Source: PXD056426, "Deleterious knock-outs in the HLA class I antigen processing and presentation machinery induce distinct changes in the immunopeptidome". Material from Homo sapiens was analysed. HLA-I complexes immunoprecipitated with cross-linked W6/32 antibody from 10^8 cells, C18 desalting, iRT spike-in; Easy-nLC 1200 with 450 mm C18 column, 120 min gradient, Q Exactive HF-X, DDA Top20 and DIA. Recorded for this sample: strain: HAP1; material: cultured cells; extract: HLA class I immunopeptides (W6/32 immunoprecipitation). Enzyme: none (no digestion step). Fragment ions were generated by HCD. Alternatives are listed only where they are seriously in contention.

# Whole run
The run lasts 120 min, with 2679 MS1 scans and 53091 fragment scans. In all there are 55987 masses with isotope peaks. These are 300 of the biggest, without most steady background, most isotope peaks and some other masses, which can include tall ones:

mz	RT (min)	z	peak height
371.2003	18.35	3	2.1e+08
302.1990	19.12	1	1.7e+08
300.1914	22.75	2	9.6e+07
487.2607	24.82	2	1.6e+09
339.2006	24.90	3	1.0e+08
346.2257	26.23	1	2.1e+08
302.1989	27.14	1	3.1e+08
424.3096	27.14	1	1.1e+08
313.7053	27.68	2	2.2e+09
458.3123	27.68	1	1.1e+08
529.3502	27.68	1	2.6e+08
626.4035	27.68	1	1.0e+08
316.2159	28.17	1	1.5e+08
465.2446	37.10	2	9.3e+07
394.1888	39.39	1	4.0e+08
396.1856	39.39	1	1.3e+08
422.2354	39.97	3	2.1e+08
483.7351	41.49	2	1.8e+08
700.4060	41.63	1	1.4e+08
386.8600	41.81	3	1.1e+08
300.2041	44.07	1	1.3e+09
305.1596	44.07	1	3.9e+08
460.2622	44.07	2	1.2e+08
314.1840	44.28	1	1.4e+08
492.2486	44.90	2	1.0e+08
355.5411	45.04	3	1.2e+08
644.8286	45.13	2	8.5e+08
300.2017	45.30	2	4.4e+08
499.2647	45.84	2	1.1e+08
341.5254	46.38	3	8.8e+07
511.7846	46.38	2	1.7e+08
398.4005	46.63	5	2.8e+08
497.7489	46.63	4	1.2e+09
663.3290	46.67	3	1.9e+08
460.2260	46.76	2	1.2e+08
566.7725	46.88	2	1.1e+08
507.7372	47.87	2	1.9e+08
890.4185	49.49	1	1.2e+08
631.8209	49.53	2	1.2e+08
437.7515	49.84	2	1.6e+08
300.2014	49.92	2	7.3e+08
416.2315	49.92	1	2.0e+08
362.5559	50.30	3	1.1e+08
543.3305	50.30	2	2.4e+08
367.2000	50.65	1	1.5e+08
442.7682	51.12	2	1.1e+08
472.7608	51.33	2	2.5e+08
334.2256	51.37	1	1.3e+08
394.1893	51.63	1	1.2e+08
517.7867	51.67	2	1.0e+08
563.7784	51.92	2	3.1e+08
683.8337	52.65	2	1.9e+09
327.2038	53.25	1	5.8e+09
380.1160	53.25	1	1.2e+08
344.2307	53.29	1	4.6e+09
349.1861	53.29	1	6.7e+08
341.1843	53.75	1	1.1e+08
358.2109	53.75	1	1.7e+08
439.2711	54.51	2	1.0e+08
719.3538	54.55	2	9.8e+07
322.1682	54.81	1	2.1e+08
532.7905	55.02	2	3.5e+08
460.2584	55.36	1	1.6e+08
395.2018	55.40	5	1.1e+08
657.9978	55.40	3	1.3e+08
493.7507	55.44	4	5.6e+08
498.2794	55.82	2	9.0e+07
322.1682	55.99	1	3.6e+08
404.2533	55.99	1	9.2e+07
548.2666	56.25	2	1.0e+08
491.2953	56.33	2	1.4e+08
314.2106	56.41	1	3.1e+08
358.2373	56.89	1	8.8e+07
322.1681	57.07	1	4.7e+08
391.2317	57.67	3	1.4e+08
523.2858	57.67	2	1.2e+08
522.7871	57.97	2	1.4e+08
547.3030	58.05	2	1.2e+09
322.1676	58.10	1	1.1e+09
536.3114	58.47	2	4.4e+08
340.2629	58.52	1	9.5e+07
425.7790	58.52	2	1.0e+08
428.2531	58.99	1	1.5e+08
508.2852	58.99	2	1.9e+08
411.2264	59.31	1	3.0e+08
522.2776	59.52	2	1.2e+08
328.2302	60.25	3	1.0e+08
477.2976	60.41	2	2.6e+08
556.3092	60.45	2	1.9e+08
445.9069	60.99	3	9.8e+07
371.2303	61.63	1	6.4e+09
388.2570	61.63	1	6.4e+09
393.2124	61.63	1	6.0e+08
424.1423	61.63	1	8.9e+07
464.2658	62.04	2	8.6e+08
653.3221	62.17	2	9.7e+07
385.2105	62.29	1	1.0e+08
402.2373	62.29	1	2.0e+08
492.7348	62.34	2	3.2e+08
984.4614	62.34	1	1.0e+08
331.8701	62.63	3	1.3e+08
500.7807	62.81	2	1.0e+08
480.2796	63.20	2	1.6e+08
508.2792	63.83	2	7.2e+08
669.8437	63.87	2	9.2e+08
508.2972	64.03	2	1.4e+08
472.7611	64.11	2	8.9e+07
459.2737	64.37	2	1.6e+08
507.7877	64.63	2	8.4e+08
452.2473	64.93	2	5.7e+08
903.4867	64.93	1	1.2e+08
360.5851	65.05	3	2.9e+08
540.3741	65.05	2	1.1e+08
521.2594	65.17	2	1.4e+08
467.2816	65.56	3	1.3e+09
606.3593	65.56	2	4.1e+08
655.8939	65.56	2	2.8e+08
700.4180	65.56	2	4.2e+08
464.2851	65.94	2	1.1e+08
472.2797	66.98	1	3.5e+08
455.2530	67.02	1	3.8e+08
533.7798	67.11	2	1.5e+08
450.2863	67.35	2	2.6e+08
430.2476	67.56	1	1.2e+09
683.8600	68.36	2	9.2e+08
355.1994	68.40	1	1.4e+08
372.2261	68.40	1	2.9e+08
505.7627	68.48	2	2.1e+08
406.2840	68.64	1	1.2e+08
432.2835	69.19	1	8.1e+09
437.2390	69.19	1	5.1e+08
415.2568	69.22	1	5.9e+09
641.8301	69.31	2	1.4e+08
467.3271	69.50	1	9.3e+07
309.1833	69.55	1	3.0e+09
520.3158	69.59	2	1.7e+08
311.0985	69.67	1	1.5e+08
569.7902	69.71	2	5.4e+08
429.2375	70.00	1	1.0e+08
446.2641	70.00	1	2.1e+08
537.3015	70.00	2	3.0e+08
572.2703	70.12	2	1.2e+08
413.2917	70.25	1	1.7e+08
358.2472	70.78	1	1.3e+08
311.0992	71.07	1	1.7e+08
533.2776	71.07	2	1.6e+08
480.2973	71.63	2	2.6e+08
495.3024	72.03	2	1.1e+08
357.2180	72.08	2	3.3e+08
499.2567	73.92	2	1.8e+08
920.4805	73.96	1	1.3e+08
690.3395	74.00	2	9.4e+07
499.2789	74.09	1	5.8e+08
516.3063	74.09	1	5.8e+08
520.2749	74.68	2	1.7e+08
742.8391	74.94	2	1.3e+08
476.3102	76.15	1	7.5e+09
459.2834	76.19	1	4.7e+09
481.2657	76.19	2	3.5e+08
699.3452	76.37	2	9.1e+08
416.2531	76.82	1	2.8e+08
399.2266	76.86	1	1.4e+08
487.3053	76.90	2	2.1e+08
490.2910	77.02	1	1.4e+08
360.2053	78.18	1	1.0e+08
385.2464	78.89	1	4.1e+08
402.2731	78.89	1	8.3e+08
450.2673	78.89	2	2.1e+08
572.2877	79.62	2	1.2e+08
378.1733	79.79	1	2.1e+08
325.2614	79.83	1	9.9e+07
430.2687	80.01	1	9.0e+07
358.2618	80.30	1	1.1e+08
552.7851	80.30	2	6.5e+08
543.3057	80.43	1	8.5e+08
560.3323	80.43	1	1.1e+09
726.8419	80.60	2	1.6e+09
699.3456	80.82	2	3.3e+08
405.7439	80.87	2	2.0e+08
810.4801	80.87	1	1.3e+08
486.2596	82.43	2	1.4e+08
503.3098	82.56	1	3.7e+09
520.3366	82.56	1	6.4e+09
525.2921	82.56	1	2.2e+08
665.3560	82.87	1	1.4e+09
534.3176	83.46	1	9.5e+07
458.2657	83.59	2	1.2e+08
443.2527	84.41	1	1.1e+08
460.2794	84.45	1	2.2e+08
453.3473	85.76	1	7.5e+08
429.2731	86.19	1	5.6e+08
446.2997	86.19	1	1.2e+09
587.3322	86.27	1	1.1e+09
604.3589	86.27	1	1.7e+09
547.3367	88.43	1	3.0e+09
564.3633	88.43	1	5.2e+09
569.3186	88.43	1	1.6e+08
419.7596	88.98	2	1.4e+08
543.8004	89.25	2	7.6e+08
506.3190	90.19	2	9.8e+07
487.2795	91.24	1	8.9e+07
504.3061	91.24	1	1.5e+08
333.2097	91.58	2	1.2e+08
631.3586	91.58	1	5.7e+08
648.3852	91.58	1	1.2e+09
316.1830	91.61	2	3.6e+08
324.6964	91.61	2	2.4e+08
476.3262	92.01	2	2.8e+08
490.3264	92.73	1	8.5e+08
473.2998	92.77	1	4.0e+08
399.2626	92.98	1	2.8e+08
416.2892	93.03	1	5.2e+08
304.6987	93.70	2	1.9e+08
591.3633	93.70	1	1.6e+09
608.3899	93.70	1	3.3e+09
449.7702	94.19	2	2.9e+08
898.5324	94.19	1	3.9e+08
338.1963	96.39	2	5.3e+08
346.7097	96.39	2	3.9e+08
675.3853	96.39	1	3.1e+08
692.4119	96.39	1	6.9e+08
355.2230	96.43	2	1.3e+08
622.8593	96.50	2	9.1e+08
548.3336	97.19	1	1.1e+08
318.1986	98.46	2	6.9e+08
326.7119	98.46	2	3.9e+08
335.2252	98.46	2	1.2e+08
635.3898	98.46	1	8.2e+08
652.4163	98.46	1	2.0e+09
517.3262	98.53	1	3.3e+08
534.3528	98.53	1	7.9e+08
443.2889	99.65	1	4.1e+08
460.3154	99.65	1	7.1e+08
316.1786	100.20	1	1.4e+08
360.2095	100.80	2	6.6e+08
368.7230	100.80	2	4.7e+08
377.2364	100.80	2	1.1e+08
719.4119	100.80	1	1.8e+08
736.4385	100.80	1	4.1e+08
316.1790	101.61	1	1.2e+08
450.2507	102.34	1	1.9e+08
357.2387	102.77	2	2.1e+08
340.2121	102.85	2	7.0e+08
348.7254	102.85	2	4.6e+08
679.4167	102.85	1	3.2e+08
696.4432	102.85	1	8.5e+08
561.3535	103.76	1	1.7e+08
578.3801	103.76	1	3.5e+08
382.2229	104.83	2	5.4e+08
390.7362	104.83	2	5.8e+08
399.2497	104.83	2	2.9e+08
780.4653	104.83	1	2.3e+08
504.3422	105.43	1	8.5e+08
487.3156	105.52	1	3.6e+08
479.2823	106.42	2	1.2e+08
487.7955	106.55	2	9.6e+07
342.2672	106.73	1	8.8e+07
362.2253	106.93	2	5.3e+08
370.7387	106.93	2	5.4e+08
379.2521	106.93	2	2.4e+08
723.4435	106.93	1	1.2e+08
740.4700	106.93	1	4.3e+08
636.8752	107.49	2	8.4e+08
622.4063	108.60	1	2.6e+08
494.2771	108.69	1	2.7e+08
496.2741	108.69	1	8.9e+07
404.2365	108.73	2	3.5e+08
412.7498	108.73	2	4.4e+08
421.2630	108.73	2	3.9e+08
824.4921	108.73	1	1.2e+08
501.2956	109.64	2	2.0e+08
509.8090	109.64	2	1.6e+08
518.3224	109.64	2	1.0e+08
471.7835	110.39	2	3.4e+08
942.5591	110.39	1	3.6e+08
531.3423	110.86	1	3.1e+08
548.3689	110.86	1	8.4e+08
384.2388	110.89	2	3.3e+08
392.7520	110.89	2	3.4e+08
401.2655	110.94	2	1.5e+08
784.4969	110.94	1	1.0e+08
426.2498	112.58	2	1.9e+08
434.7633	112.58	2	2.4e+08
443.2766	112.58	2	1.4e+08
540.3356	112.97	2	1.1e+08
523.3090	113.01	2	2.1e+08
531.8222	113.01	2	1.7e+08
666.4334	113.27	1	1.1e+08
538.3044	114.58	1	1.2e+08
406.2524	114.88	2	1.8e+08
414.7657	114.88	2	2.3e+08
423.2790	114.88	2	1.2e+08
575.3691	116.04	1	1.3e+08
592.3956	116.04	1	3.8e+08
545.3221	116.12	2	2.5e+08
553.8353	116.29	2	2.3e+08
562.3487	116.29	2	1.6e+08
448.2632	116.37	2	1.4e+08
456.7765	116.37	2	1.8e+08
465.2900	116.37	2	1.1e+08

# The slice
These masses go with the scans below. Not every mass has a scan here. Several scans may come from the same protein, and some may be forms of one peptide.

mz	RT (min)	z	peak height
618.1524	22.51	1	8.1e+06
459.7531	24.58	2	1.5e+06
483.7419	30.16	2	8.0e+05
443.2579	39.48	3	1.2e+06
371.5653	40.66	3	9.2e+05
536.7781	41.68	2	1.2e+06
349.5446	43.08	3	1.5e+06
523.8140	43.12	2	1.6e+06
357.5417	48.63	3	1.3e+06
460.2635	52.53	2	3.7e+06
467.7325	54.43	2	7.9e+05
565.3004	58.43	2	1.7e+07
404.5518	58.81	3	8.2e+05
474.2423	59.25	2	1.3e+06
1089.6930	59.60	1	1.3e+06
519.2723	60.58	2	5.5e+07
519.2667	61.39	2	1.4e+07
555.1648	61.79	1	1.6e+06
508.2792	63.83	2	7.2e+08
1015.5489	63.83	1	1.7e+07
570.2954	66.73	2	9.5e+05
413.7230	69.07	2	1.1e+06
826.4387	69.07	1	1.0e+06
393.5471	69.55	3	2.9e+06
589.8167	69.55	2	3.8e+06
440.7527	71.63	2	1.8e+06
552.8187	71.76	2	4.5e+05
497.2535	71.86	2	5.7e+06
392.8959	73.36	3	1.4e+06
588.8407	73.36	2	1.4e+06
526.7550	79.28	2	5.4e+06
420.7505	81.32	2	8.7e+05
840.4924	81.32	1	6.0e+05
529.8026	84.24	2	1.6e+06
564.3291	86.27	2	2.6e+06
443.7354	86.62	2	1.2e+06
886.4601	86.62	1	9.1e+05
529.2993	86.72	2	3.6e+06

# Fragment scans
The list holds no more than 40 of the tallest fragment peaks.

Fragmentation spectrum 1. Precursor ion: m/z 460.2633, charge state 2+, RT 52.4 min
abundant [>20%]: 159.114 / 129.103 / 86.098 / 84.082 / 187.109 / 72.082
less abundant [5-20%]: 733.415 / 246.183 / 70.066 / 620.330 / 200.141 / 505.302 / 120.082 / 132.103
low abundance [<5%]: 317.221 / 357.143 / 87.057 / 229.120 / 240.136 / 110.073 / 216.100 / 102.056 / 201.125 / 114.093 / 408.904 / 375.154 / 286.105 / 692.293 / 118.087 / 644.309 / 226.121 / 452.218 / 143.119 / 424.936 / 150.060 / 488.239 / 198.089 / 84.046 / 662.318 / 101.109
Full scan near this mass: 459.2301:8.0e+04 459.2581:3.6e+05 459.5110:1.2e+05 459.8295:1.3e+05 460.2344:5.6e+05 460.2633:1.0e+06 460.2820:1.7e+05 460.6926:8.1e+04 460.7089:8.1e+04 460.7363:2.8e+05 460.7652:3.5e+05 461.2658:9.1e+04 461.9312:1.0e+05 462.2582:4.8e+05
Identified fragments:
y1: 118.087
y2: 246.183
y3: 317.221
y5: 505.302
y6: 620.330
y7: 733.415
b2: 187.109
y4-NH3^2+: 201.125
a2: 159.114
int(AK): 200.141
int(LD): 229.120
int(DSTA): 375.154
Imm-V: 72.082
Imm-K-NH3: 84.082
Imm-L/I: 86.098
Imm-K: 101.109
Assignment: SVLDSTAKV
Conf.: 95%

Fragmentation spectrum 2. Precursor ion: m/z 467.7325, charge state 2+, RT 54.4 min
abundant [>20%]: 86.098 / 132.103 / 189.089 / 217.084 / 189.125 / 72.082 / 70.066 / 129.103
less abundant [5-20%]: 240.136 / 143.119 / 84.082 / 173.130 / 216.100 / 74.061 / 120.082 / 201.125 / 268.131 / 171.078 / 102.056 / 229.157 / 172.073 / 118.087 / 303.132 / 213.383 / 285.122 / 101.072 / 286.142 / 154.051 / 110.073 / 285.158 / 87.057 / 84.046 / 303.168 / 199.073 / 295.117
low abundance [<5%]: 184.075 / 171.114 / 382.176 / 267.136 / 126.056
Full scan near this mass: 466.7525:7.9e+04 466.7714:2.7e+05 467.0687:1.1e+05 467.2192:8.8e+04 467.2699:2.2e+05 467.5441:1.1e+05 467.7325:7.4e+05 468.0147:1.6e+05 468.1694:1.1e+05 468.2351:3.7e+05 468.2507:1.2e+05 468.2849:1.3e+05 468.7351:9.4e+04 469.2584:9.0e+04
Identified fragments:
y1: 132.103
y2: 189.125
y3: 303.168
b2: 217.084
y2-H2O: 171.114
y3-H2O: 285.158
y3-NH3: 286.142
b2-H2O: 199.073
a2: 189.089
int(NG): 172.073
int(SI-CO): 173.130
int(SI): 201.125
int(SQ): 216.100
int(SQS-H2O): 285.122
int(SQS): 303.132
Imm-E-H2O: 84.046
Imm-L/I: 86.098
Imm-N: 87.057
Imm-Q: 101.072
Imm-E: 102.056
Assignment: SESQSINGL
Conf.: 99%

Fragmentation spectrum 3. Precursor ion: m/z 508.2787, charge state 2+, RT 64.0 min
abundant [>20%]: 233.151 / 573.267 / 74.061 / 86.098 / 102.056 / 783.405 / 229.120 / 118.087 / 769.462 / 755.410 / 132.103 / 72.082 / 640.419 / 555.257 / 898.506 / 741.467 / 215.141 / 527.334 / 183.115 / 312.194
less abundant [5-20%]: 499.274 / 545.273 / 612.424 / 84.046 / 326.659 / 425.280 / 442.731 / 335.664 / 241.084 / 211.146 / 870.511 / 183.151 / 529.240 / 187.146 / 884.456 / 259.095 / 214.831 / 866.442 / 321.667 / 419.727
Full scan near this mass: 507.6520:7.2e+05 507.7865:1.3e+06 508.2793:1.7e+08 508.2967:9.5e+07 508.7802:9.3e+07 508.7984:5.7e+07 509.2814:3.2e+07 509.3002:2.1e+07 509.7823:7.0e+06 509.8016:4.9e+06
Identified fragments:
y1: 132.103
y2: 233.151
b5: 573.267
b6^2+: 335.664
b7: 783.405
b8: 884.456
b8^2+: 442.731
y2-H2O: 215.141
y4-H2O: 425.280
b5-H2O: 555.257
b6-H2O^2+: 326.659
b8-H2O: 866.442
a5: 545.273
a7: 755.410
prec-H2O^2+: 499.274
int(PL-CO): 183.151
int(PL): 211.146
int(EE-H2O): 241.084
int(EE): 259.095
int(TPL): 312.194
Imm-T: 74.061
Imm-E-H2O: 84.046
Imm-L/I: 86.098
Imm-E: 102.056
Assignment: REEGTPLTL
Conf.: 99%

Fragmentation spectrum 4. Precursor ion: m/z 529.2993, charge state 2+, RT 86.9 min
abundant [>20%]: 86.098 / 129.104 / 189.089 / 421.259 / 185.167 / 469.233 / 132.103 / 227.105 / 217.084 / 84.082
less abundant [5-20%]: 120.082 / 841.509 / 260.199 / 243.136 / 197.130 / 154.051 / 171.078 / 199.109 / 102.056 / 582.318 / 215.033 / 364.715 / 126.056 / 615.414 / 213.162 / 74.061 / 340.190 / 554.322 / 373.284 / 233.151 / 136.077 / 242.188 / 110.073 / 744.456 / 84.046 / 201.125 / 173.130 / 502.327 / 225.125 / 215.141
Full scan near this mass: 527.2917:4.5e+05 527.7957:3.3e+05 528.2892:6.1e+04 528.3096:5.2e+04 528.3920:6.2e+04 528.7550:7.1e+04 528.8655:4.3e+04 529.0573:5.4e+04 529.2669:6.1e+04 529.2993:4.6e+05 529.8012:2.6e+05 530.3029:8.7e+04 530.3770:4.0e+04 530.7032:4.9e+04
Identified fragments:
y1: 132.103
y2: 260.199
y3: 373.284
y4: 502.327
y5: 615.414
y6: 744.456
y7: 841.509
y7^2+: 421.259
b2: 217.084
y2-H2O: 242.188
a2: 189.089
int(EP-CO): 199.109
int(EI-CO): 215.141
int(EI-H2O): 225.125
int(EP): 227.105
int(EI): 243.136
int(PEI): 340.190
int(EPEI): 469.233
int(PEIEI): 582.318
Imm-E-H2O: 84.046
Imm-K-NH3: 84.082
Imm-L/I: 86.098
Imm-E: 102.056
Assignment: SEPEIEIKL
Conf.: 99%

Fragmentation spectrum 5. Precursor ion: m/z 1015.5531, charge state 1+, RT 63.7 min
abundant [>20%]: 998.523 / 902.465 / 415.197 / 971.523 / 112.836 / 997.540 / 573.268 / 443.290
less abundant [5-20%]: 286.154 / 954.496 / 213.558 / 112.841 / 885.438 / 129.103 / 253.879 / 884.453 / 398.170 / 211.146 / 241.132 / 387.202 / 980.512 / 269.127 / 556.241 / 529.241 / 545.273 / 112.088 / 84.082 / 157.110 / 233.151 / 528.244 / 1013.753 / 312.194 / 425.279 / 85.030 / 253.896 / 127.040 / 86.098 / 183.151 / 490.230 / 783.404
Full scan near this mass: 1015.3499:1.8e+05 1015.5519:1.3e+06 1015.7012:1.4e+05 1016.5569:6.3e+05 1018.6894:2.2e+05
The same neutral mass as scan 3, in a different charge state and at about the same time. Recurring here: that scan's b5, b7, b8 and y2.
Identified fragments:
y2: 233.151
y4: 443.290
b2: 286.154
b3: 415.197
b5: 573.268
b7: 783.404
b8: 884.453
y4-H2O: 425.279
b5-NH3: 556.241
a3: 387.202
a5: 545.273
prec-H2O: 997.540
prec-NH3: 998.523
int(PL-CO): 183.151
int(PL): 211.146
int(TPL): 312.194
Imm-L/I: 86.098
Imm-R-NH3: 112.088
Assignment: REEGTPLTL
Conf.: 99%

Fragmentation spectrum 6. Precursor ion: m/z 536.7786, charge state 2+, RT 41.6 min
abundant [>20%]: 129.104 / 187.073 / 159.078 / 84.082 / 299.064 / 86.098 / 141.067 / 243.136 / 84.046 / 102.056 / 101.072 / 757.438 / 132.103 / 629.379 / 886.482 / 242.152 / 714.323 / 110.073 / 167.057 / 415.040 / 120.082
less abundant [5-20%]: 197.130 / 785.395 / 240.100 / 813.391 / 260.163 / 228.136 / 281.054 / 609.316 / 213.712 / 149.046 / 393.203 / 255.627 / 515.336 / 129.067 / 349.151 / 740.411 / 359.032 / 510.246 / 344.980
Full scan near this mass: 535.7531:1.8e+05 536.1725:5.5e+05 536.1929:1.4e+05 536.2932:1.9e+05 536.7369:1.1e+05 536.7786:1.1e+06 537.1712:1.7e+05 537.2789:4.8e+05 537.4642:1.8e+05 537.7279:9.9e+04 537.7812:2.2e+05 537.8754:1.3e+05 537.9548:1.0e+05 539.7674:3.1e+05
Identified fragments:
y1: 132.103
y2: 260.163
y4: 515.336
y5: 629.379
y6: 757.438
y7: 886.482
b2: 187.073
b6: 714.323
b7: 813.391
y2-H2O: 242.152
y2-NH3: 243.136
y6-NH3: 740.411
b6-NH3^2+: 349.151
a2: 159.078
a7: 785.395
int(VQ): 228.136
Imm-E-H2O: 84.046
Imm-L/I: 86.098
Imm-Q: 101.072
Imm-E: 102.056
Assignment: GEEQNRVQL
Conf.: 99%

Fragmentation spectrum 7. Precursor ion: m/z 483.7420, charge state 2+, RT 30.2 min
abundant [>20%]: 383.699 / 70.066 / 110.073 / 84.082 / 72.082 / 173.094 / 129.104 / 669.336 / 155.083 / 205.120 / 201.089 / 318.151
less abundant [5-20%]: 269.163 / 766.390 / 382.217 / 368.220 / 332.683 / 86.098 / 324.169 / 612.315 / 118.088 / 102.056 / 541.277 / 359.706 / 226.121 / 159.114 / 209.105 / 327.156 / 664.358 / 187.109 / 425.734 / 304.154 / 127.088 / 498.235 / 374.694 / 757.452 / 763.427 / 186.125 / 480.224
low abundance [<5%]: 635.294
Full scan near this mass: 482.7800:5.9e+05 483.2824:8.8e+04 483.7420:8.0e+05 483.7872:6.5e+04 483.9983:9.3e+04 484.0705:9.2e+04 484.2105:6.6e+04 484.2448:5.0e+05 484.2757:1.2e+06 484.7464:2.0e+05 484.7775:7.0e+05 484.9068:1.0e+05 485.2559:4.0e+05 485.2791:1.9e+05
Identified fragments:
y2: 269.163
y5: 541.277
y6: 612.315
y7: 669.336
y8: 766.390
y8^2+: 383.699
b2: 201.089
y8-H2O^2+: 374.694
a2: 173.094
int(PG-CO): 127.088
int(PG): 155.083
int(PGA): 226.121
int(PGAGSQ): 498.235
Imm-P: 70.066
Imm-L/I: 86.098
Imm-E: 102.056
Imm-H: 110.073
Assignment: AEPGAGSQHL
Conf.: 99%

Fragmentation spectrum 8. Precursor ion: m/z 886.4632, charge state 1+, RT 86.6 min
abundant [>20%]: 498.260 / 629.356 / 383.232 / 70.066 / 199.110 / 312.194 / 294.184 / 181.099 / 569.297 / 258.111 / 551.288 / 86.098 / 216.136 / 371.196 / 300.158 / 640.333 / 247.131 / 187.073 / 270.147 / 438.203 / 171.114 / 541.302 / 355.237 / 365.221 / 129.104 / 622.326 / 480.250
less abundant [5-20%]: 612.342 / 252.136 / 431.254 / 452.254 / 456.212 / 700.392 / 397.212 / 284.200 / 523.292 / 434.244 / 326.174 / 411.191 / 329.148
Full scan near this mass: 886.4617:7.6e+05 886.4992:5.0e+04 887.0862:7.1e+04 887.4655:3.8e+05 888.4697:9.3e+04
Identified fragments:
y2: 247.131
y4: 431.254
y6: 629.356
y7: 700.392
b2: 187.073
b3: 258.111
b5: 456.212
b6: 569.297
b7: 640.333
y3-H2O: 300.158
b5-H2O: 438.203
b6-H2O: 551.288
b7-H2O: 622.326
a6: 541.302
a7: 612.342
int(APT-H2O): 252.136
int(APT): 270.147
int(PTL-H2O): 294.184
int(PTL): 312.194
int(APTL): 383.232
int(PTLAD): 498.260
Imm-P: 70.066
Imm-L/I: 86.098
Assignment: GEAPTLADL
Conf.: 99%

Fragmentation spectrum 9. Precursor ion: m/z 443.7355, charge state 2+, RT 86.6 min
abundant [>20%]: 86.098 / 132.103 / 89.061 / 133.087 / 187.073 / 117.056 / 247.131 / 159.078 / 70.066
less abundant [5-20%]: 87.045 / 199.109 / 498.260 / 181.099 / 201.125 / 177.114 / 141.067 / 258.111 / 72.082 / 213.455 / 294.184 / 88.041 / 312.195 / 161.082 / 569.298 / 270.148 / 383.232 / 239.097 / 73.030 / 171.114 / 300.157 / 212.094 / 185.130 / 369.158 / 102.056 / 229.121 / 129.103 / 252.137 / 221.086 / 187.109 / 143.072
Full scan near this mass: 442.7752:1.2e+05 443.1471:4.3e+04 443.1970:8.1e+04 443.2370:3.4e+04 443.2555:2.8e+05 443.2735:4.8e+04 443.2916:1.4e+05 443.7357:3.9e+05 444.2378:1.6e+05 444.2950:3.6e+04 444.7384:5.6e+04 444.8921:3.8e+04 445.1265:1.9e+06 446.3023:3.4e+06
The same neutral mass as scan 8, at another charge and at about the same time. Recurring here: that scan's b2, b3, b6 and y2.
Identified fragments:
y1: 132.103
y2: 247.131
b2: 187.073
b3: 258.111
b6: 569.298
y2-H2O: 229.121
y3-H2O: 300.157
a2: 159.078
int(PT-CO): 171.114
int(PT-H2O): 181.099
int(LA): 185.130
int(PT): 199.109
int(APT-H2O): 252.137
int(APT): 270.148
int(PTL-H2O): 294.184
int(PTL): 312.195
int(APTL): 383.232
int(PTLAD): 498.260
Imm-P: 70.066
Imm-L/I: 86.098
Imm-D: 88.041
Imm-E: 102.056
Assignment: GEAPTLADL
Conf.: 95%

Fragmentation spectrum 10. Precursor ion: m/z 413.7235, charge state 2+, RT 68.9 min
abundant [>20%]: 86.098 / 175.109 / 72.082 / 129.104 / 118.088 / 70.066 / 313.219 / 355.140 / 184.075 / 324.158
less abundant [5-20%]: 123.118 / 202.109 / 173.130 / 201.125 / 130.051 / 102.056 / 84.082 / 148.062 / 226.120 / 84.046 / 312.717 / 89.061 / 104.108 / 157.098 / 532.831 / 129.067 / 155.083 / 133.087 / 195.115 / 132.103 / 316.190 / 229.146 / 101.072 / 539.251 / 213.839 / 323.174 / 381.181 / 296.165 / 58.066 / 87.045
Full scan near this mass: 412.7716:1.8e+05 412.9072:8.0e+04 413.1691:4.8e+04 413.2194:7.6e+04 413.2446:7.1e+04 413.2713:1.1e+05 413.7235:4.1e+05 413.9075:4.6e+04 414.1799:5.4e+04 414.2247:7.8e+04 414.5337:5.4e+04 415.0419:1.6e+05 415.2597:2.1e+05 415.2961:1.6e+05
Identified fragments:
y1: 118.088
y2: 175.109
b2: 129.067
b3: 226.120
b4: 323.174
b6: 539.251
y2-H2O: 157.098
a2: 101.072
int(GP): 155.083
int(SL-CO): 173.130
int(PP): 195.115
int(SL): 201.125
int(PPE): 324.158
int(GPPE): 381.181
Imm-P: 70.066
Imm-V: 72.082
Imm-E-H2O: 84.046
Imm-L/I: 86.098
Imm-E: 102.056
Assignment: AGPPESLGV
Conf.: 99%

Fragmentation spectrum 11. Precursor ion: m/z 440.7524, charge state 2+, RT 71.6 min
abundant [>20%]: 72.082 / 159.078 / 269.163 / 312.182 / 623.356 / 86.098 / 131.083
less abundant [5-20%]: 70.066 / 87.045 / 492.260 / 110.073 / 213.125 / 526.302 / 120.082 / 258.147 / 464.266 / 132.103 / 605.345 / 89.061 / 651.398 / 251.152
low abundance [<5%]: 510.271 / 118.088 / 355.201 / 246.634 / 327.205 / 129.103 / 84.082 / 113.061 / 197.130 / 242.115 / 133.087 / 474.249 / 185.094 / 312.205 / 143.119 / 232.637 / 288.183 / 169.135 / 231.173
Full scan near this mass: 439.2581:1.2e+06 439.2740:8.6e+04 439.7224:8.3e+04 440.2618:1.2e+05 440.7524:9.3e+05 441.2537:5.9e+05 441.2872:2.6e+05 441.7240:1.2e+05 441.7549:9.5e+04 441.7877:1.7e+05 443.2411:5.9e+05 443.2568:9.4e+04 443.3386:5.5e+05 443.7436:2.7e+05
Identified fragments:
y1: 132.103
y2: 269.163
y5: 526.302
y6: 623.356
y6^2+: 312.182
b2: 159.078
b3: 258.147
b4: 355.201
y2-H2O: 251.152
y6-H2O: 605.345
a2: 131.083
a4: 327.205
int(VP-CO): 169.135
int(PS): 185.094
int(VP): 197.130
int(PSG): 242.115
int(PSGLH): 492.260
Imm-P: 70.066
Imm-V: 72.082
Imm-L/I: 86.098
Imm-H: 110.073
Assignment: SAVPSGLHL
Conf.: 99%

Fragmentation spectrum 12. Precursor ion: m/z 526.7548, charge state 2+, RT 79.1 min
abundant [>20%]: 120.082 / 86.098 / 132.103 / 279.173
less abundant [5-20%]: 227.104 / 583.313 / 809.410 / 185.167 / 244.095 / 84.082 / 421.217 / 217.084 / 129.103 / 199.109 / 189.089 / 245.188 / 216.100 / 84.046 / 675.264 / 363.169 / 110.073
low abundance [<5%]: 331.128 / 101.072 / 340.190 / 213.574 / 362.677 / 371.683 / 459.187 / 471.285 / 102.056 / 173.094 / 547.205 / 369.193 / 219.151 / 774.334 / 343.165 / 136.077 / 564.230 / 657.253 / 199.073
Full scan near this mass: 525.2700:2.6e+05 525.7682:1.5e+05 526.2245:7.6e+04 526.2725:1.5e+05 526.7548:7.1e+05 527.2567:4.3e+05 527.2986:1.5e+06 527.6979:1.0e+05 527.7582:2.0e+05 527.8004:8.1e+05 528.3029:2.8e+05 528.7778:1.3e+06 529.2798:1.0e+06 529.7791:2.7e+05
Identified fragments:
y1: 132.103
y2: 279.173
b2: 217.084
b5: 547.205
b6: 675.264
b7: 774.334
b2-H2O: 199.073
b6-H2O: 657.253
a2: 189.089
int(SQ): 216.100
int(QD): 244.095
int(SQD): 331.128
int(DQV): 343.165
int(SQDQ): 459.187
Imm-E-H2O: 84.046
Imm-L/I: 86.098
Imm-Q: 101.072
Imm-E: 102.056
Imm-F: 120.082
Assignment: SESQDQVFL
Conf.: 99%

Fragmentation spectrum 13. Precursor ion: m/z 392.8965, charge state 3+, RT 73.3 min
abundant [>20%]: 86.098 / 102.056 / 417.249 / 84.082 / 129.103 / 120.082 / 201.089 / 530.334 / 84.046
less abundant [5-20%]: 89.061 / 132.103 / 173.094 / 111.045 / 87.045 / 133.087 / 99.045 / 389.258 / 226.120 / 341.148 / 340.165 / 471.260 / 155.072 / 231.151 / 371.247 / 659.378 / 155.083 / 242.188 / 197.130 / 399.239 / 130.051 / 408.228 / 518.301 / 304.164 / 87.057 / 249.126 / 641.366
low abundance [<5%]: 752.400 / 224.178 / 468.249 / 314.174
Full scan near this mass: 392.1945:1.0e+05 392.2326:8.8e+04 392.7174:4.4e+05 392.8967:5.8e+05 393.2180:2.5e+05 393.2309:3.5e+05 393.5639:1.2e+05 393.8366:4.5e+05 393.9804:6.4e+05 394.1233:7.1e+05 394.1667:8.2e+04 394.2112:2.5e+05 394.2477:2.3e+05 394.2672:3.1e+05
Identified fragments:
y1: 132.103
y3: 417.249
y4: 530.334
y5: 659.378
y7^2+: 468.249
b2: 242.188
b3: 389.258
b4: 518.301
y3-H2O: 399.239
y5-H2O: 641.366
b2-H2O: 224.178
b3-H2O: 371.247
Imm-E-H2O: 84.046
Imm-K-NH3: 84.082
Imm-L/I: 86.098
Imm-E: 102.056
Imm-F: 120.082
Assignment: KLFEEIREI
Conf.: 99%

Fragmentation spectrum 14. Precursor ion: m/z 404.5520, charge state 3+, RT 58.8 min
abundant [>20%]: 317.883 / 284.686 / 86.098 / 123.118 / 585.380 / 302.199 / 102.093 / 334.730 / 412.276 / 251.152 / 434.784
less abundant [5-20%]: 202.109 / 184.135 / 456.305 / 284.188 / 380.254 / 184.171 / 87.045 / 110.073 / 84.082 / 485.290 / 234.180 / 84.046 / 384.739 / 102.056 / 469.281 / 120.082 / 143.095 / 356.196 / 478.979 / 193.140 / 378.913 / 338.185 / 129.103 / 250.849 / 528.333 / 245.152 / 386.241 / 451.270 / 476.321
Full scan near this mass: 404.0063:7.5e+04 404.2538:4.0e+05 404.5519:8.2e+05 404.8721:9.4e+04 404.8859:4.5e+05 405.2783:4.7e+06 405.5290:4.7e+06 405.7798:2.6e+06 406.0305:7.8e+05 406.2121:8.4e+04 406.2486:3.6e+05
Identified fragments:
y3: 356.196
y4: 469.281
y3-H2O: 338.185
y4-H2O: 451.270
Imm-E-H2O: 84.046
Imm-K-NH3: 84.082
Imm-L/I: 86.098
Imm-E: 102.056
Imm-H: 110.073
Assignment: KEDQEILHSL
Conf.: 60%

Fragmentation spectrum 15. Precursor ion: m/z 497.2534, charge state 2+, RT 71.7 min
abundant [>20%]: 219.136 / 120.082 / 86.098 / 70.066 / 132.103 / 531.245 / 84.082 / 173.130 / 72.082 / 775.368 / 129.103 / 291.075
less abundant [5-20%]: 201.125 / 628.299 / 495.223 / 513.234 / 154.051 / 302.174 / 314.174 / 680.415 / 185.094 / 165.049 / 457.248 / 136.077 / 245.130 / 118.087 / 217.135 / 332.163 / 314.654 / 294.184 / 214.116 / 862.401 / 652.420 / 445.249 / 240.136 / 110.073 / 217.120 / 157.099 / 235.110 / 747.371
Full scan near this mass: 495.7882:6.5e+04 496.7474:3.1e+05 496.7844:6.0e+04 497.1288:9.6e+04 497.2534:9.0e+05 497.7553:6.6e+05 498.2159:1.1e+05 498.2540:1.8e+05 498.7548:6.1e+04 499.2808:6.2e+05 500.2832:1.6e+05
Identified fragments:
y1: 132.103
y2: 219.136
b5: 531.245
b6: 628.299
b6^2+: 314.654
b7: 775.368
b8: 862.401
y2-H2O: 201.125
y4-H2O: 445.249
b2-H2O: 240.136
b5-H2O: 513.234
a7: 747.371
int(PF-CO): 217.135
int(FS): 235.110
int(PF): 245.130
int(PFS): 332.163
Imm-P: 70.066
Imm-K-NH3: 84.082
Imm-L/I: 86.098
Imm-F: 120.082
Assignment: KEASDPFSL
Conf.: 99%

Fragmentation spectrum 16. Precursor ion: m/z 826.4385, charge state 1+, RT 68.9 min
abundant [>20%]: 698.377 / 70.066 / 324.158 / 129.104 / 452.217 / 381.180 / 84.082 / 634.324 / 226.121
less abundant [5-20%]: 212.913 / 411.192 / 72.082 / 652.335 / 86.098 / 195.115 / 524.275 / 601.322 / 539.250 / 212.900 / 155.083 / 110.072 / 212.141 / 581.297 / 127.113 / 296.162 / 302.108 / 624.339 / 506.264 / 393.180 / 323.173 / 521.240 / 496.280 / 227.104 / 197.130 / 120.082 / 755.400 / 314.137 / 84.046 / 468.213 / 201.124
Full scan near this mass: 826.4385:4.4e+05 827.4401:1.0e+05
Same neutral mass as scan 10, at another charge and at about the same time. The peaks in common include that scan's b3, b4 and b6.
Identified fragments:
y6: 601.322
y7: 698.377
y8: 755.400
b3: 226.121
b4: 323.173
b5: 452.217
b6: 539.250
b7: 652.335
b6-H2O: 521.240
b7-H2O: 634.324
a7: 624.339
int(GP): 155.083
int(PP): 195.115
int(SL): 201.124
int(PE): 227.104
int(PES): 314.137
int(PPE): 324.158
int(GPPE): 381.180
int(PPES): 411.192
int(PPESL): 524.275
int(PPESLG): 581.297
Imm-P: 70.066
Imm-V: 72.082
Imm-E-H2O: 84.046
Imm-L/I: 86.098
Assignment: AGPPESLGV
Conf.: 99%

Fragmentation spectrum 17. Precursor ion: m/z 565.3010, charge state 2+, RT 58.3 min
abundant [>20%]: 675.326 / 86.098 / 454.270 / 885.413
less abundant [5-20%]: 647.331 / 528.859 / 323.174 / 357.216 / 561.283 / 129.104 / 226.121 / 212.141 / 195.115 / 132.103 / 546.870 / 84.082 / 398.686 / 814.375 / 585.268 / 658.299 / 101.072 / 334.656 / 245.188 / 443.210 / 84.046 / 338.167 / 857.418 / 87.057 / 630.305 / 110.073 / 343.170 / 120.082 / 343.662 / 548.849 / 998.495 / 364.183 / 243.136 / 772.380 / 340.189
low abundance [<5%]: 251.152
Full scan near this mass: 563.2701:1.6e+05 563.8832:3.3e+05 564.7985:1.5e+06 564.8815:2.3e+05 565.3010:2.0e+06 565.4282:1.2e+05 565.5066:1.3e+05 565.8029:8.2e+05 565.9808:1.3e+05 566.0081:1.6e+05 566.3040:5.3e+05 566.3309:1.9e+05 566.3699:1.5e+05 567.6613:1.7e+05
Identified fragments:
y1: 132.103
y2: 245.188
b5: 585.268
b6^2+: 343.662
b7: 814.375
b8: 885.413
b8^2+: 443.210
b9: 998.495
b6-H2O^2+: 334.656
b7-H2O^2+: 398.686
a8: 857.418
Imm-E-H2O: 84.046
Imm-L/I: 86.098
Imm-Q: 101.072
Assignment: RESPDTQALL
Conf.: 90%
Alternatives: REDTQPSAII - 5%
The fragments do not clearly separate these candidates.

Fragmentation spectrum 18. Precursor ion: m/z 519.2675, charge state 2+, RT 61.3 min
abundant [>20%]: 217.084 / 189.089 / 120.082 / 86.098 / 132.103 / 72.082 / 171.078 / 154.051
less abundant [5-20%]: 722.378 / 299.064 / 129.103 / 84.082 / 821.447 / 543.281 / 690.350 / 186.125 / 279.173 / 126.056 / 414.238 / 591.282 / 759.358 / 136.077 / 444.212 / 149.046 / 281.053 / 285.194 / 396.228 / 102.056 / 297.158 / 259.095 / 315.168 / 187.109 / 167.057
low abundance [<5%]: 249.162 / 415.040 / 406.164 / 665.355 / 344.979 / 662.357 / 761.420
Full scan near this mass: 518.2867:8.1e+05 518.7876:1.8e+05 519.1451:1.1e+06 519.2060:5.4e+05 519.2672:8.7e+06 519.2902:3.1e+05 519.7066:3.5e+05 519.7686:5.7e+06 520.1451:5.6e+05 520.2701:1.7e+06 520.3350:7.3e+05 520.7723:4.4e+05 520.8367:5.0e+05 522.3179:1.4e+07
Identified fragments:
y1: 132.103
y2: 279.173
y5: 665.355
y6: 722.378
y7: 821.447
b2: 217.084
b7: 759.358
a2: 189.089
int(GK): 186.125
int(EE): 259.095
int(VGK): 285.194
int(GKE-H2O): 297.158
int(GKE): 315.168
int(EEF): 406.164
int(EVGK): 414.238
int(GKEE): 444.212
Imm-V: 72.082
Imm-K-NH3: 84.082
Imm-L/I: 86.098
Imm-E: 102.056
Imm-F: 120.082
Assignment: SEVGKEEFL
Conf.: 99%

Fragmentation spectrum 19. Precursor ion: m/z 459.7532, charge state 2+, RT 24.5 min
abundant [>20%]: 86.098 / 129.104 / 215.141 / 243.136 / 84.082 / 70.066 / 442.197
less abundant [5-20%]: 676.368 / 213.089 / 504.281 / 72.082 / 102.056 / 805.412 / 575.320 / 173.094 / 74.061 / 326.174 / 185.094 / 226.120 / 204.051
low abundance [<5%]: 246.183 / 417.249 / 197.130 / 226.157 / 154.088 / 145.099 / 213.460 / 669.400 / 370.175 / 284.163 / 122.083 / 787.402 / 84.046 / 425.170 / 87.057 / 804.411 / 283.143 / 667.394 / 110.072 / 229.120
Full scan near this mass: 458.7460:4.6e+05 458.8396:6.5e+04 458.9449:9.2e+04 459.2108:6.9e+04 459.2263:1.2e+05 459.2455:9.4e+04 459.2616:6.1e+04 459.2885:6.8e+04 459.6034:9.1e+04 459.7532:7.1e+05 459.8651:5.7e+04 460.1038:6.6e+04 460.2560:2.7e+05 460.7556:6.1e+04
Identified fragments:
y2: 246.183
y4: 417.249
y5: 504.281
y6: 575.320
y7: 676.368
y8: 805.412
b2: 243.136
y8-H2O: 787.402
b3-H2O: 326.174
a2: 215.141
int(TA-CO): 145.099
int(TA): 173.094
Imm-V: 72.082
Imm-T: 74.061
Imm-E-H2O: 84.046
Imm-K-NH3: 84.082
Imm-L/I: 86.098
Imm-N: 87.057
Imm-E: 102.056
Assignment: IETASGNKV
Conf.: 99%

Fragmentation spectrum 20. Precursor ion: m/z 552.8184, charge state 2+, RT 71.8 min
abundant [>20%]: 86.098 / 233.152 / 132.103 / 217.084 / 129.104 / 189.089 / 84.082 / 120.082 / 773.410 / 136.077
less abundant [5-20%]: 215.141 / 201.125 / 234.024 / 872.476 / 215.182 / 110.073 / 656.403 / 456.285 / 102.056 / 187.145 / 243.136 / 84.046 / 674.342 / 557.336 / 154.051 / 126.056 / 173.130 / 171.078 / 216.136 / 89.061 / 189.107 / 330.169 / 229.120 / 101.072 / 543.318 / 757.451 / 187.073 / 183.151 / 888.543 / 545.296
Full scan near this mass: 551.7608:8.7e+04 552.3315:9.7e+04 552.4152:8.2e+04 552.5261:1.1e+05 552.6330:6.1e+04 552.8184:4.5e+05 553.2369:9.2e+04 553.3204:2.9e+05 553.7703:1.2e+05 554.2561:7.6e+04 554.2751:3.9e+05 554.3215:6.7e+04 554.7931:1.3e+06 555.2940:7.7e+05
Identified fragments:
y1: 132.103
y2: 233.152
y8: 888.543
b2: 217.084
b3: 330.169
b5: 545.296
b6: 674.342
b7: 773.410
b8: 872.476
y2-H2O: 215.141
y7-H2O: 757.451
a2: 189.089
int(LS-CO): 173.130
int(LS): 201.125
int(SK): 216.136
int(EV): 229.120
int(EL): 243.136
int(KEVV): 456.285
Imm-E-H2O: 84.046
Imm-K-NH3: 84.082
Imm-L/I: 86.098
Imm-E: 102.056
Assignment: SELSKEVVTL
Conf.: 99%

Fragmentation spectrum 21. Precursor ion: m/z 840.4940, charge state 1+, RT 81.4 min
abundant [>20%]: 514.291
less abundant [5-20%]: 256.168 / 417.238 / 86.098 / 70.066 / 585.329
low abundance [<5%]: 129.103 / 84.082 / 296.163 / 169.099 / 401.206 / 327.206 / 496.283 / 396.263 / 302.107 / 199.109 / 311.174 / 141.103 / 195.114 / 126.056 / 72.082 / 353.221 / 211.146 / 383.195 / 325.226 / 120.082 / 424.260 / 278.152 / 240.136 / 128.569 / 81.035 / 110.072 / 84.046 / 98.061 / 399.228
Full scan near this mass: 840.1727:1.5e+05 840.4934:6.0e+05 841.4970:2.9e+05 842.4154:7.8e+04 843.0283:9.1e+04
Identified fragments:
y4: 417.238
y5: 514.291
y6: 585.329
b3: 256.168
b4: 327.206
b5: 424.260
y4-H2O: 399.228
y5-H2O: 496.283
a5: 396.263
int(AP-CO): 141.103
int(AP): 169.099
int(PP): 195.114
int(PT): 199.109
int(PPT-H2O): 278.152
int(PPT): 296.163
int(AIAP): 353.221
int(PPTS): 383.195
Imm-P: 70.066
Imm-L/I: 86.098
Assignment: AAIAPPTSL
Conf.: 75%
Alternatives: ALAAPPVTT - 15%
The fragments do not clearly separate these candidates.

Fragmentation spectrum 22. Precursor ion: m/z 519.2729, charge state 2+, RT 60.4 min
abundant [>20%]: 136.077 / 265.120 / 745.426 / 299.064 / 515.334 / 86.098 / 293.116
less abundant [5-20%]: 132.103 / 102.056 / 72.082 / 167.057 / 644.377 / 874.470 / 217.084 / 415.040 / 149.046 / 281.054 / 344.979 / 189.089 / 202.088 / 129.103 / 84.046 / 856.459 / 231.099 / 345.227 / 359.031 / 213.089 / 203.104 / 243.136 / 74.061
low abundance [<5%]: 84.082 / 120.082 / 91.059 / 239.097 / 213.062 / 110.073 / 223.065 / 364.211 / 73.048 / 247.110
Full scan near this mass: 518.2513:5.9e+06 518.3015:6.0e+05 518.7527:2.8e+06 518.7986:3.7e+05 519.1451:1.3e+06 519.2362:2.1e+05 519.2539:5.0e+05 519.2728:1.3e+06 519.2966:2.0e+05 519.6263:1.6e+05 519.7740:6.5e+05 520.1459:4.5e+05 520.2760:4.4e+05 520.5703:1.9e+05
Identified fragments:
y1: 132.103
y3: 345.227
y5: 515.334
y6: 644.377
y7: 745.426
y8: 874.470
b2: 293.116
y7-H2O^2+: 364.211
y8-H2O: 856.459
a2: 265.120
int(ET-CO): 203.104
int(ET-H2O): 213.089
int(ET): 231.099
Imm-T: 74.061
Imm-E-H2O: 84.046
Imm-L/I: 86.098
Imm-E: 102.056
Imm-Y: 136.077
Assignment: YETEGIRGL
Conf.: 99%

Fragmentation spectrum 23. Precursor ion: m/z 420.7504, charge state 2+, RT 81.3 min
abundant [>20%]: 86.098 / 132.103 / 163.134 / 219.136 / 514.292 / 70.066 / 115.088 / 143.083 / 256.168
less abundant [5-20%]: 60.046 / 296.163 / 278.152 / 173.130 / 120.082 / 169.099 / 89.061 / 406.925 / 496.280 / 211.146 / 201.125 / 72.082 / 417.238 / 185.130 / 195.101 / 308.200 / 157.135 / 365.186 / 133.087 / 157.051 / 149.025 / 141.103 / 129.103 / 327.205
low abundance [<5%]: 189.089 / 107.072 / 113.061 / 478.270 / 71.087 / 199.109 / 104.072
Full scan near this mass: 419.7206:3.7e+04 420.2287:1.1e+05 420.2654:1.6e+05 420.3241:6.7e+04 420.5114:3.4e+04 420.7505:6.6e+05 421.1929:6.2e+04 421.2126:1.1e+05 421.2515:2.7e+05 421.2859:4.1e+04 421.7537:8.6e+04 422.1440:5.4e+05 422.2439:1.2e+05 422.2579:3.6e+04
Identified fragments:
y1: 132.103
y2: 219.136
y4: 417.238
y5: 514.292
b2: 143.083
b3: 256.168
b4: 327.205
y2-H2O: 201.125
y5-H2O: 496.280
a2: 115.088
int(AP-CO): 141.103
int(AI-CO): 157.135
int(AP): 169.099
int(AI): 185.130
int(TS): 189.089
int(PT): 199.109
int(PPT-H2O): 278.152
int(PPT): 296.163
Imm-S: 60.046
Imm-P: 70.066
Imm-L/I: 86.098
Assignment: AAIAPPTSL
Conf.: 99%

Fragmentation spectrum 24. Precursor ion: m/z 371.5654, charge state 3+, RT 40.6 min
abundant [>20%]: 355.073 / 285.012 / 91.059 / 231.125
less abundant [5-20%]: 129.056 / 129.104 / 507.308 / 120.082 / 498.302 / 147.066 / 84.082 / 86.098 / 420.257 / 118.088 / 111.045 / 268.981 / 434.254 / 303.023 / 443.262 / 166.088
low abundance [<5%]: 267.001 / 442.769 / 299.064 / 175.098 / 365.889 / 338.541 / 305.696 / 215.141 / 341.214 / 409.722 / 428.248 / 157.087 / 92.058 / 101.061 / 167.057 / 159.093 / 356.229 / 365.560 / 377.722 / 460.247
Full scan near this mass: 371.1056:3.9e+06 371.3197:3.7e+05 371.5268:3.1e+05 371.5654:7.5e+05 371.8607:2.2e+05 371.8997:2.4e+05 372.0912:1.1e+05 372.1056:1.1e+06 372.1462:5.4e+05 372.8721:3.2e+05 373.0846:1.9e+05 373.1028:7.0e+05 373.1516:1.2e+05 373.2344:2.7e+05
Identified fragments:
y1: 118.088
b5^2+: 305.696
b6^2+: 341.214
b7^2+: 434.254
b8^2+: 498.302
prec-H2O^3+: 365.560
prec-NH3^3+: 365.889
Imm-K-NH3: 84.082
Imm-L/I: 86.098
Imm-W: 159.093
Assignment: RLPSRAWKV
Conf.: 90%

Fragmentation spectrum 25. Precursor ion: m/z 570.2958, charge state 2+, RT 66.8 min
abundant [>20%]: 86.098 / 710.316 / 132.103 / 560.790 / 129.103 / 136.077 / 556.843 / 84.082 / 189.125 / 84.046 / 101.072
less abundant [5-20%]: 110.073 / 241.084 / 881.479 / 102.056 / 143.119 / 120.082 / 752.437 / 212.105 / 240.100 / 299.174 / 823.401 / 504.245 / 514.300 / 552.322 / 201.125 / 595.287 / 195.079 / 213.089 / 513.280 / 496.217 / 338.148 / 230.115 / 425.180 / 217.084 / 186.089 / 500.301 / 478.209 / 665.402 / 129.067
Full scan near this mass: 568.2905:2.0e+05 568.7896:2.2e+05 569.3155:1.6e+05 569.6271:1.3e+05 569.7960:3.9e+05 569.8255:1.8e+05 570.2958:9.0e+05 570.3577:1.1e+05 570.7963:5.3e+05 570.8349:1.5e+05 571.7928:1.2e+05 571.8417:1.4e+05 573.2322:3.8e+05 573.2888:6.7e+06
Identified fragments:
y1: 132.103
y2: 189.125
b3: 338.148
b4: 425.180
b5: 496.217
b6: 595.287
b7: 710.316
b8: 823.401
y3-H2O: 299.174
b5-H2O: 478.209
Imm-E-H2O: 84.046
Imm-L/I: 86.098
Imm-Q: 101.072
Imm-E: 102.056
Imm-H: 110.073
Assignment: AEHSAVDIQGL
Conf.: 99%

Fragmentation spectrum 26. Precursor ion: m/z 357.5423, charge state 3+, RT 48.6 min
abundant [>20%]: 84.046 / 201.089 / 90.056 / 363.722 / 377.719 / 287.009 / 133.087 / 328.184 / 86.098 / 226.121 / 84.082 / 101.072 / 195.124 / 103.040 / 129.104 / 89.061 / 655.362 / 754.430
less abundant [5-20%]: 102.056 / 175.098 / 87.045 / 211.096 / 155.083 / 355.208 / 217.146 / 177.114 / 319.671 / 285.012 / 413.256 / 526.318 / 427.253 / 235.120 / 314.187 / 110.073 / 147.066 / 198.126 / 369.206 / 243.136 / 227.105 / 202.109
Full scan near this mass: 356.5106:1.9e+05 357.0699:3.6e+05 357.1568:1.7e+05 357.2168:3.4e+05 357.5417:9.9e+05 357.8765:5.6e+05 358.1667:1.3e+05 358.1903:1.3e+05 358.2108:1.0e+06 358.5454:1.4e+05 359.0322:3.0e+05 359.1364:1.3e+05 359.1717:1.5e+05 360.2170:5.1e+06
Identified fragments:
y1: 90.056
b4: 526.318
b5: 655.362
b5^2+: 328.184
b6: 754.430
b6^2+: 377.719
b7^2+: 427.253
y2-NH3: 201.089
b5-NH3^2+: 319.671
b6-NH3^2+: 369.206
Imm-E-H2O: 84.046
Imm-K-NH3: 84.082
Imm-L/I: 86.098
Imm-Q: 101.072
Imm-E: 102.056
Imm-H: 110.073
Assignment: KLFHEVVQA
Conf.: 99%

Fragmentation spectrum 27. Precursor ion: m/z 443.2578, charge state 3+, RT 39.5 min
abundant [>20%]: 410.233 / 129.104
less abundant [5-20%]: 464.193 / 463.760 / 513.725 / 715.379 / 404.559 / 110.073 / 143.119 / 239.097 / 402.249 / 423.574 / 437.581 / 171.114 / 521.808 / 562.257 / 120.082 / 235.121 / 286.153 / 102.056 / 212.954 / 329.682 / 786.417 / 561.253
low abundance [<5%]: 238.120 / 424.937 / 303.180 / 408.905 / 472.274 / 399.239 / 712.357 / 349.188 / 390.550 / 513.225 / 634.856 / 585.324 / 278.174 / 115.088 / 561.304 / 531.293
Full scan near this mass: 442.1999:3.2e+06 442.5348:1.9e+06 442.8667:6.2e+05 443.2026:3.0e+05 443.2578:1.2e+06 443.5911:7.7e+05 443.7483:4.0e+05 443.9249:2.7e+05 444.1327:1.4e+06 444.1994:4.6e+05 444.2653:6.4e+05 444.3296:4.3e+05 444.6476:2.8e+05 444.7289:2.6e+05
Identified fragments:
y3: 402.249
y4: 531.293
y8^2+: 521.808
b2: 286.153
b3: 399.239
b4^2+: 278.174
b7^2+: 463.760
prec-NH3^3+: 437.581
Imm-E: 102.056
Assignment: RELRELEQRV
Conf.: 90%

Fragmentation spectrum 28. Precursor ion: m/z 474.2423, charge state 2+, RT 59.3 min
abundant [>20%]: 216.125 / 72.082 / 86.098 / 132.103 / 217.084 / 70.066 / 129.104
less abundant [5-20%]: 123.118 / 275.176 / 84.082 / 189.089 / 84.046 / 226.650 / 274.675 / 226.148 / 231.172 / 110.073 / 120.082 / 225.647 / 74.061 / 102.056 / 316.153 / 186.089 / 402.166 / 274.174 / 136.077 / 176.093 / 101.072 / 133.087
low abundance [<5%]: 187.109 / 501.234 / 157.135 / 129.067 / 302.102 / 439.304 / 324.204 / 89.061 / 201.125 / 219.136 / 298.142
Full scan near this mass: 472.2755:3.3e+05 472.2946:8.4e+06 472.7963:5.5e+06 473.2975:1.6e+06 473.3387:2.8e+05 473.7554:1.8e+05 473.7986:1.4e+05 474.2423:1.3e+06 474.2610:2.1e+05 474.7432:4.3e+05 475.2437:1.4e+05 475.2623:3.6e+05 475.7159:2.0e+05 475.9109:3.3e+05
Identified fragments:
y1: 132.103
y2: 231.172
b2: 217.084
b3: 316.153
b3-H2O: 298.142
a2: 189.089
int(SEGQ): 402.166
Imm-V: 72.082
Imm-E-H2O: 84.046
Imm-L/I: 86.098
Imm-Q: 101.072
Imm-E: 102.056
Assignment: SEVSEGQVL
Conf.: 99%

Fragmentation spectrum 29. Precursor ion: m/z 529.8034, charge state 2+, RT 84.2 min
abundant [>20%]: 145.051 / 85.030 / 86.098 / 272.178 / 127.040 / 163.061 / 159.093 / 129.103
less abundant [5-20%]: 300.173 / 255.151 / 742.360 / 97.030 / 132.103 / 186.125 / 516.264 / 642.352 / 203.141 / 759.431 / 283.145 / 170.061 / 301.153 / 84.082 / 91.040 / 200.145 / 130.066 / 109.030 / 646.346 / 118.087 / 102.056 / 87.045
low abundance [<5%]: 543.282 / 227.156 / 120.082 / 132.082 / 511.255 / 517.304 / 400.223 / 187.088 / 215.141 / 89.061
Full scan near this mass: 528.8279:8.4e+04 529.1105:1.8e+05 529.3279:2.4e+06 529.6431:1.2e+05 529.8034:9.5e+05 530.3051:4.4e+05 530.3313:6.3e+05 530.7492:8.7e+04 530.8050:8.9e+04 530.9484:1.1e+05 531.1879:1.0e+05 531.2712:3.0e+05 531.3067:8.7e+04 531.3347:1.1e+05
Identified fragments:
y2: 203.141
y5: 517.304
y6: 646.346
y7: 759.431
b2: 300.173
a2: 272.178
Imm-K-NH3: 84.082
Imm-L/I: 86.098
Imm-E: 102.056
Imm-W: 159.093
Assignment: WIIEAKDLA
Conf.: 50%
Alternatives: WLIEDGKVV - 35%
The fragments do not clearly separate these candidates.

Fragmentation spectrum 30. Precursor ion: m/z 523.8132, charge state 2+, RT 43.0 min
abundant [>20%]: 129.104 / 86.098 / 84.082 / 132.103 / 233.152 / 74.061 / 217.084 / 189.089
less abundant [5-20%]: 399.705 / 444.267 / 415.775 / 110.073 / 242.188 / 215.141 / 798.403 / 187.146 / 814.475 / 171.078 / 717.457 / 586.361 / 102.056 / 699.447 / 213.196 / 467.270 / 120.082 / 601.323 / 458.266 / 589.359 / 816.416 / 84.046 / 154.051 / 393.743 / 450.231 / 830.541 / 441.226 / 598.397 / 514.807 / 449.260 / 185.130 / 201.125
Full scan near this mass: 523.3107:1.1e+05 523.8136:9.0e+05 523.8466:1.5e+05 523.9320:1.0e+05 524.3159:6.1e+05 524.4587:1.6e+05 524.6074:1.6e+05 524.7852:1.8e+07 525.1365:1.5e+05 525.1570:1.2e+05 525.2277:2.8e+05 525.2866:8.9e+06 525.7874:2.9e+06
Identified fragments:
y1: 132.103
y2: 233.152
y5: 589.359
y6: 717.457
y7: 830.541
y7^2+: 415.775
b2: 217.084
b4: 458.266
b5: 586.361
b7: 814.475
y2-H2O: 215.141
y6-H2O: 699.447
b8-H2O^2+: 449.260
a2: 189.089
prec-H2O^2+: 514.807
int(VT): 201.125
int(LK): 242.188
Imm-T: 74.061
Imm-E-H2O: 84.046
Imm-K-NH3: 84.082
Imm-L/I: 86.098
Imm-E: 102.056
Assignment: SELKKEVTL
Conf.: 99%

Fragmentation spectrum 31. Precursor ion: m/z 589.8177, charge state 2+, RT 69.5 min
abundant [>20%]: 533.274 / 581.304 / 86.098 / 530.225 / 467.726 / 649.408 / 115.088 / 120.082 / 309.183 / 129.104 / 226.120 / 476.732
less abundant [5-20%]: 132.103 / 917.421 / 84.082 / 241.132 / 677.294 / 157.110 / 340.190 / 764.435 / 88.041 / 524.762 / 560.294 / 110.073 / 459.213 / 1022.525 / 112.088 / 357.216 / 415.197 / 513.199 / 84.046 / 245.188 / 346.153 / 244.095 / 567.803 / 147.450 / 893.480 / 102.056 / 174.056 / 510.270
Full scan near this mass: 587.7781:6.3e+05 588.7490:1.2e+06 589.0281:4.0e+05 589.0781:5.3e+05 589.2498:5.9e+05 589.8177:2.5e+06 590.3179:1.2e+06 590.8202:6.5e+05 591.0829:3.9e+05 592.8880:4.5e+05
Identified fragments:
y1: 132.103
y2: 245.188
y5: 649.408
y6: 764.435
y7: 893.480
y8: 1022.525
b3: 415.197
b4: 530.225
b5: 677.294
b7^2+: 467.726
b4-NH3: 513.199
b7-NH3: 917.421
b7-NH3^2+: 459.213
prec-NH3^2+: 581.304
Imm-E-H2O: 84.046
Imm-L/I: 86.098
Imm-D: 88.041
Imm-E: 102.056
Imm-R-NH3: 112.088
Imm-F: 120.082
Assignment: REEDFTRIL
Conf.: 99%

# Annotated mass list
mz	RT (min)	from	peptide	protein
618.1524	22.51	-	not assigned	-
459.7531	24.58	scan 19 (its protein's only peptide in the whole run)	IETASGNKV	DCTN5 (rests on one peptide)
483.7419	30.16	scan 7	AEPGAGSQHL	MCM6
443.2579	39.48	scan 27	RELRELEQRV	TAOK1
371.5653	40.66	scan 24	RLPSRAWKV	HERC1
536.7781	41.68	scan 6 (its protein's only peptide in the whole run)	GEEQNRVQL	HEATR5B (rests on one peptide)
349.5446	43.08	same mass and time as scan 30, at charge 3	SELKKEVTL	NUP160
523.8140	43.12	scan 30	SELKKEVTL	NUP160
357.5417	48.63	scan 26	KLFHEVVQA	NOC2L
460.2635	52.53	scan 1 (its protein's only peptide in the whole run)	SVLDSTAKV	TBC1D8B (rests on one peptide)
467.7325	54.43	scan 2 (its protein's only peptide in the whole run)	SESQSINGL	DPH5 (rests on one peptide)
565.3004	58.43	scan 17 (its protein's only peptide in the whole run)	RESPDTQALL	TMEM44 (rests on one peptide)
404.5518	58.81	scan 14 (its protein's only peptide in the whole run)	KEDQEILHSL (uncertain)	EDRF1, if the peptide is right (rests on one peptide)
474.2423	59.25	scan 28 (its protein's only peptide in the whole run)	SEVSEGQVL	AFG2A (rests on one peptide)
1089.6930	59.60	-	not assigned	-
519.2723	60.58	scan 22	YETEGIRGL	MCM6
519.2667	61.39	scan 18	SEVGKEEFL	NUP160
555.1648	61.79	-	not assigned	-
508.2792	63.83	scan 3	REEGTPLTL	NOC2L
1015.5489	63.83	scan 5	REEGTPLTL	NOC2L
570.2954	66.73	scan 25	AEHSAVDIQGL	TCP11L2
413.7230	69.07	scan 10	AGPPESLGV	NCOR2
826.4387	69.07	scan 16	AGPPESLGV	NCOR2
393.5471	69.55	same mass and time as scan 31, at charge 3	REEDFTRIL	CCT3
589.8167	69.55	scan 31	REEDFTRIL	CCT3
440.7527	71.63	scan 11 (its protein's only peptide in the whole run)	SAVPSGLHL	HASPIN (rests on one peptide)
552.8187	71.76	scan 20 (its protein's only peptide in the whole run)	SELSKEVVTL	PIBF1 (rests on one peptide)
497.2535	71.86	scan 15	KEASDPFSL	NCAPG2
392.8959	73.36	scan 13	KLFEEIREI	TCP11L2
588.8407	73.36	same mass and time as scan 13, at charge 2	KLFEEIREI	TCP11L2
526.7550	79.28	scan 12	SESQDQVFL	INTS1
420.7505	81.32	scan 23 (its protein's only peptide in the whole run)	AAIAPPTSL	RBM17 (rests on one peptide)
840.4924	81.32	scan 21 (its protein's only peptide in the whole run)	AAIAPPTSL (uncertain)	RBM17, if the peptide is right (rests on one peptide)
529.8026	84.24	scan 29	WIIEAKDLA (uncertain)	-
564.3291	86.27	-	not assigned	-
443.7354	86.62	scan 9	GEAPTLADL	VARS1
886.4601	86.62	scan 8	GEAPTLADL	VARS1
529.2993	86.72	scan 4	SEPEIEIKL	DNMT1

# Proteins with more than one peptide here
- Scans 3, 5 and 26: 2 peptides of Nucleolar complex protein 2 homolog (NOC2L, Q9Y3T9). These scans cover residues 168-176 and 609-617 of its 749 residues.
- Scans 7 and 22: 2 peptides of DNA replication licensing factor MCM6 (MCM6, Q14566). These scans cover residues 7-16 and 276-284 of its 821 residues.
- Scans 13 and 25: 2 peptides of T-complex protein 11-like protein 2 (TCP11L2, Q8N4U5). These scans cover residues 131-139 and 168-178 of its 519 residues.
- Scans 18 and 30: 2 peptides of Nuclear pore complex protein Nup160 (NUP160, Q12769). These scans cover residues 492-500 and 935-943 of its 1436 residues.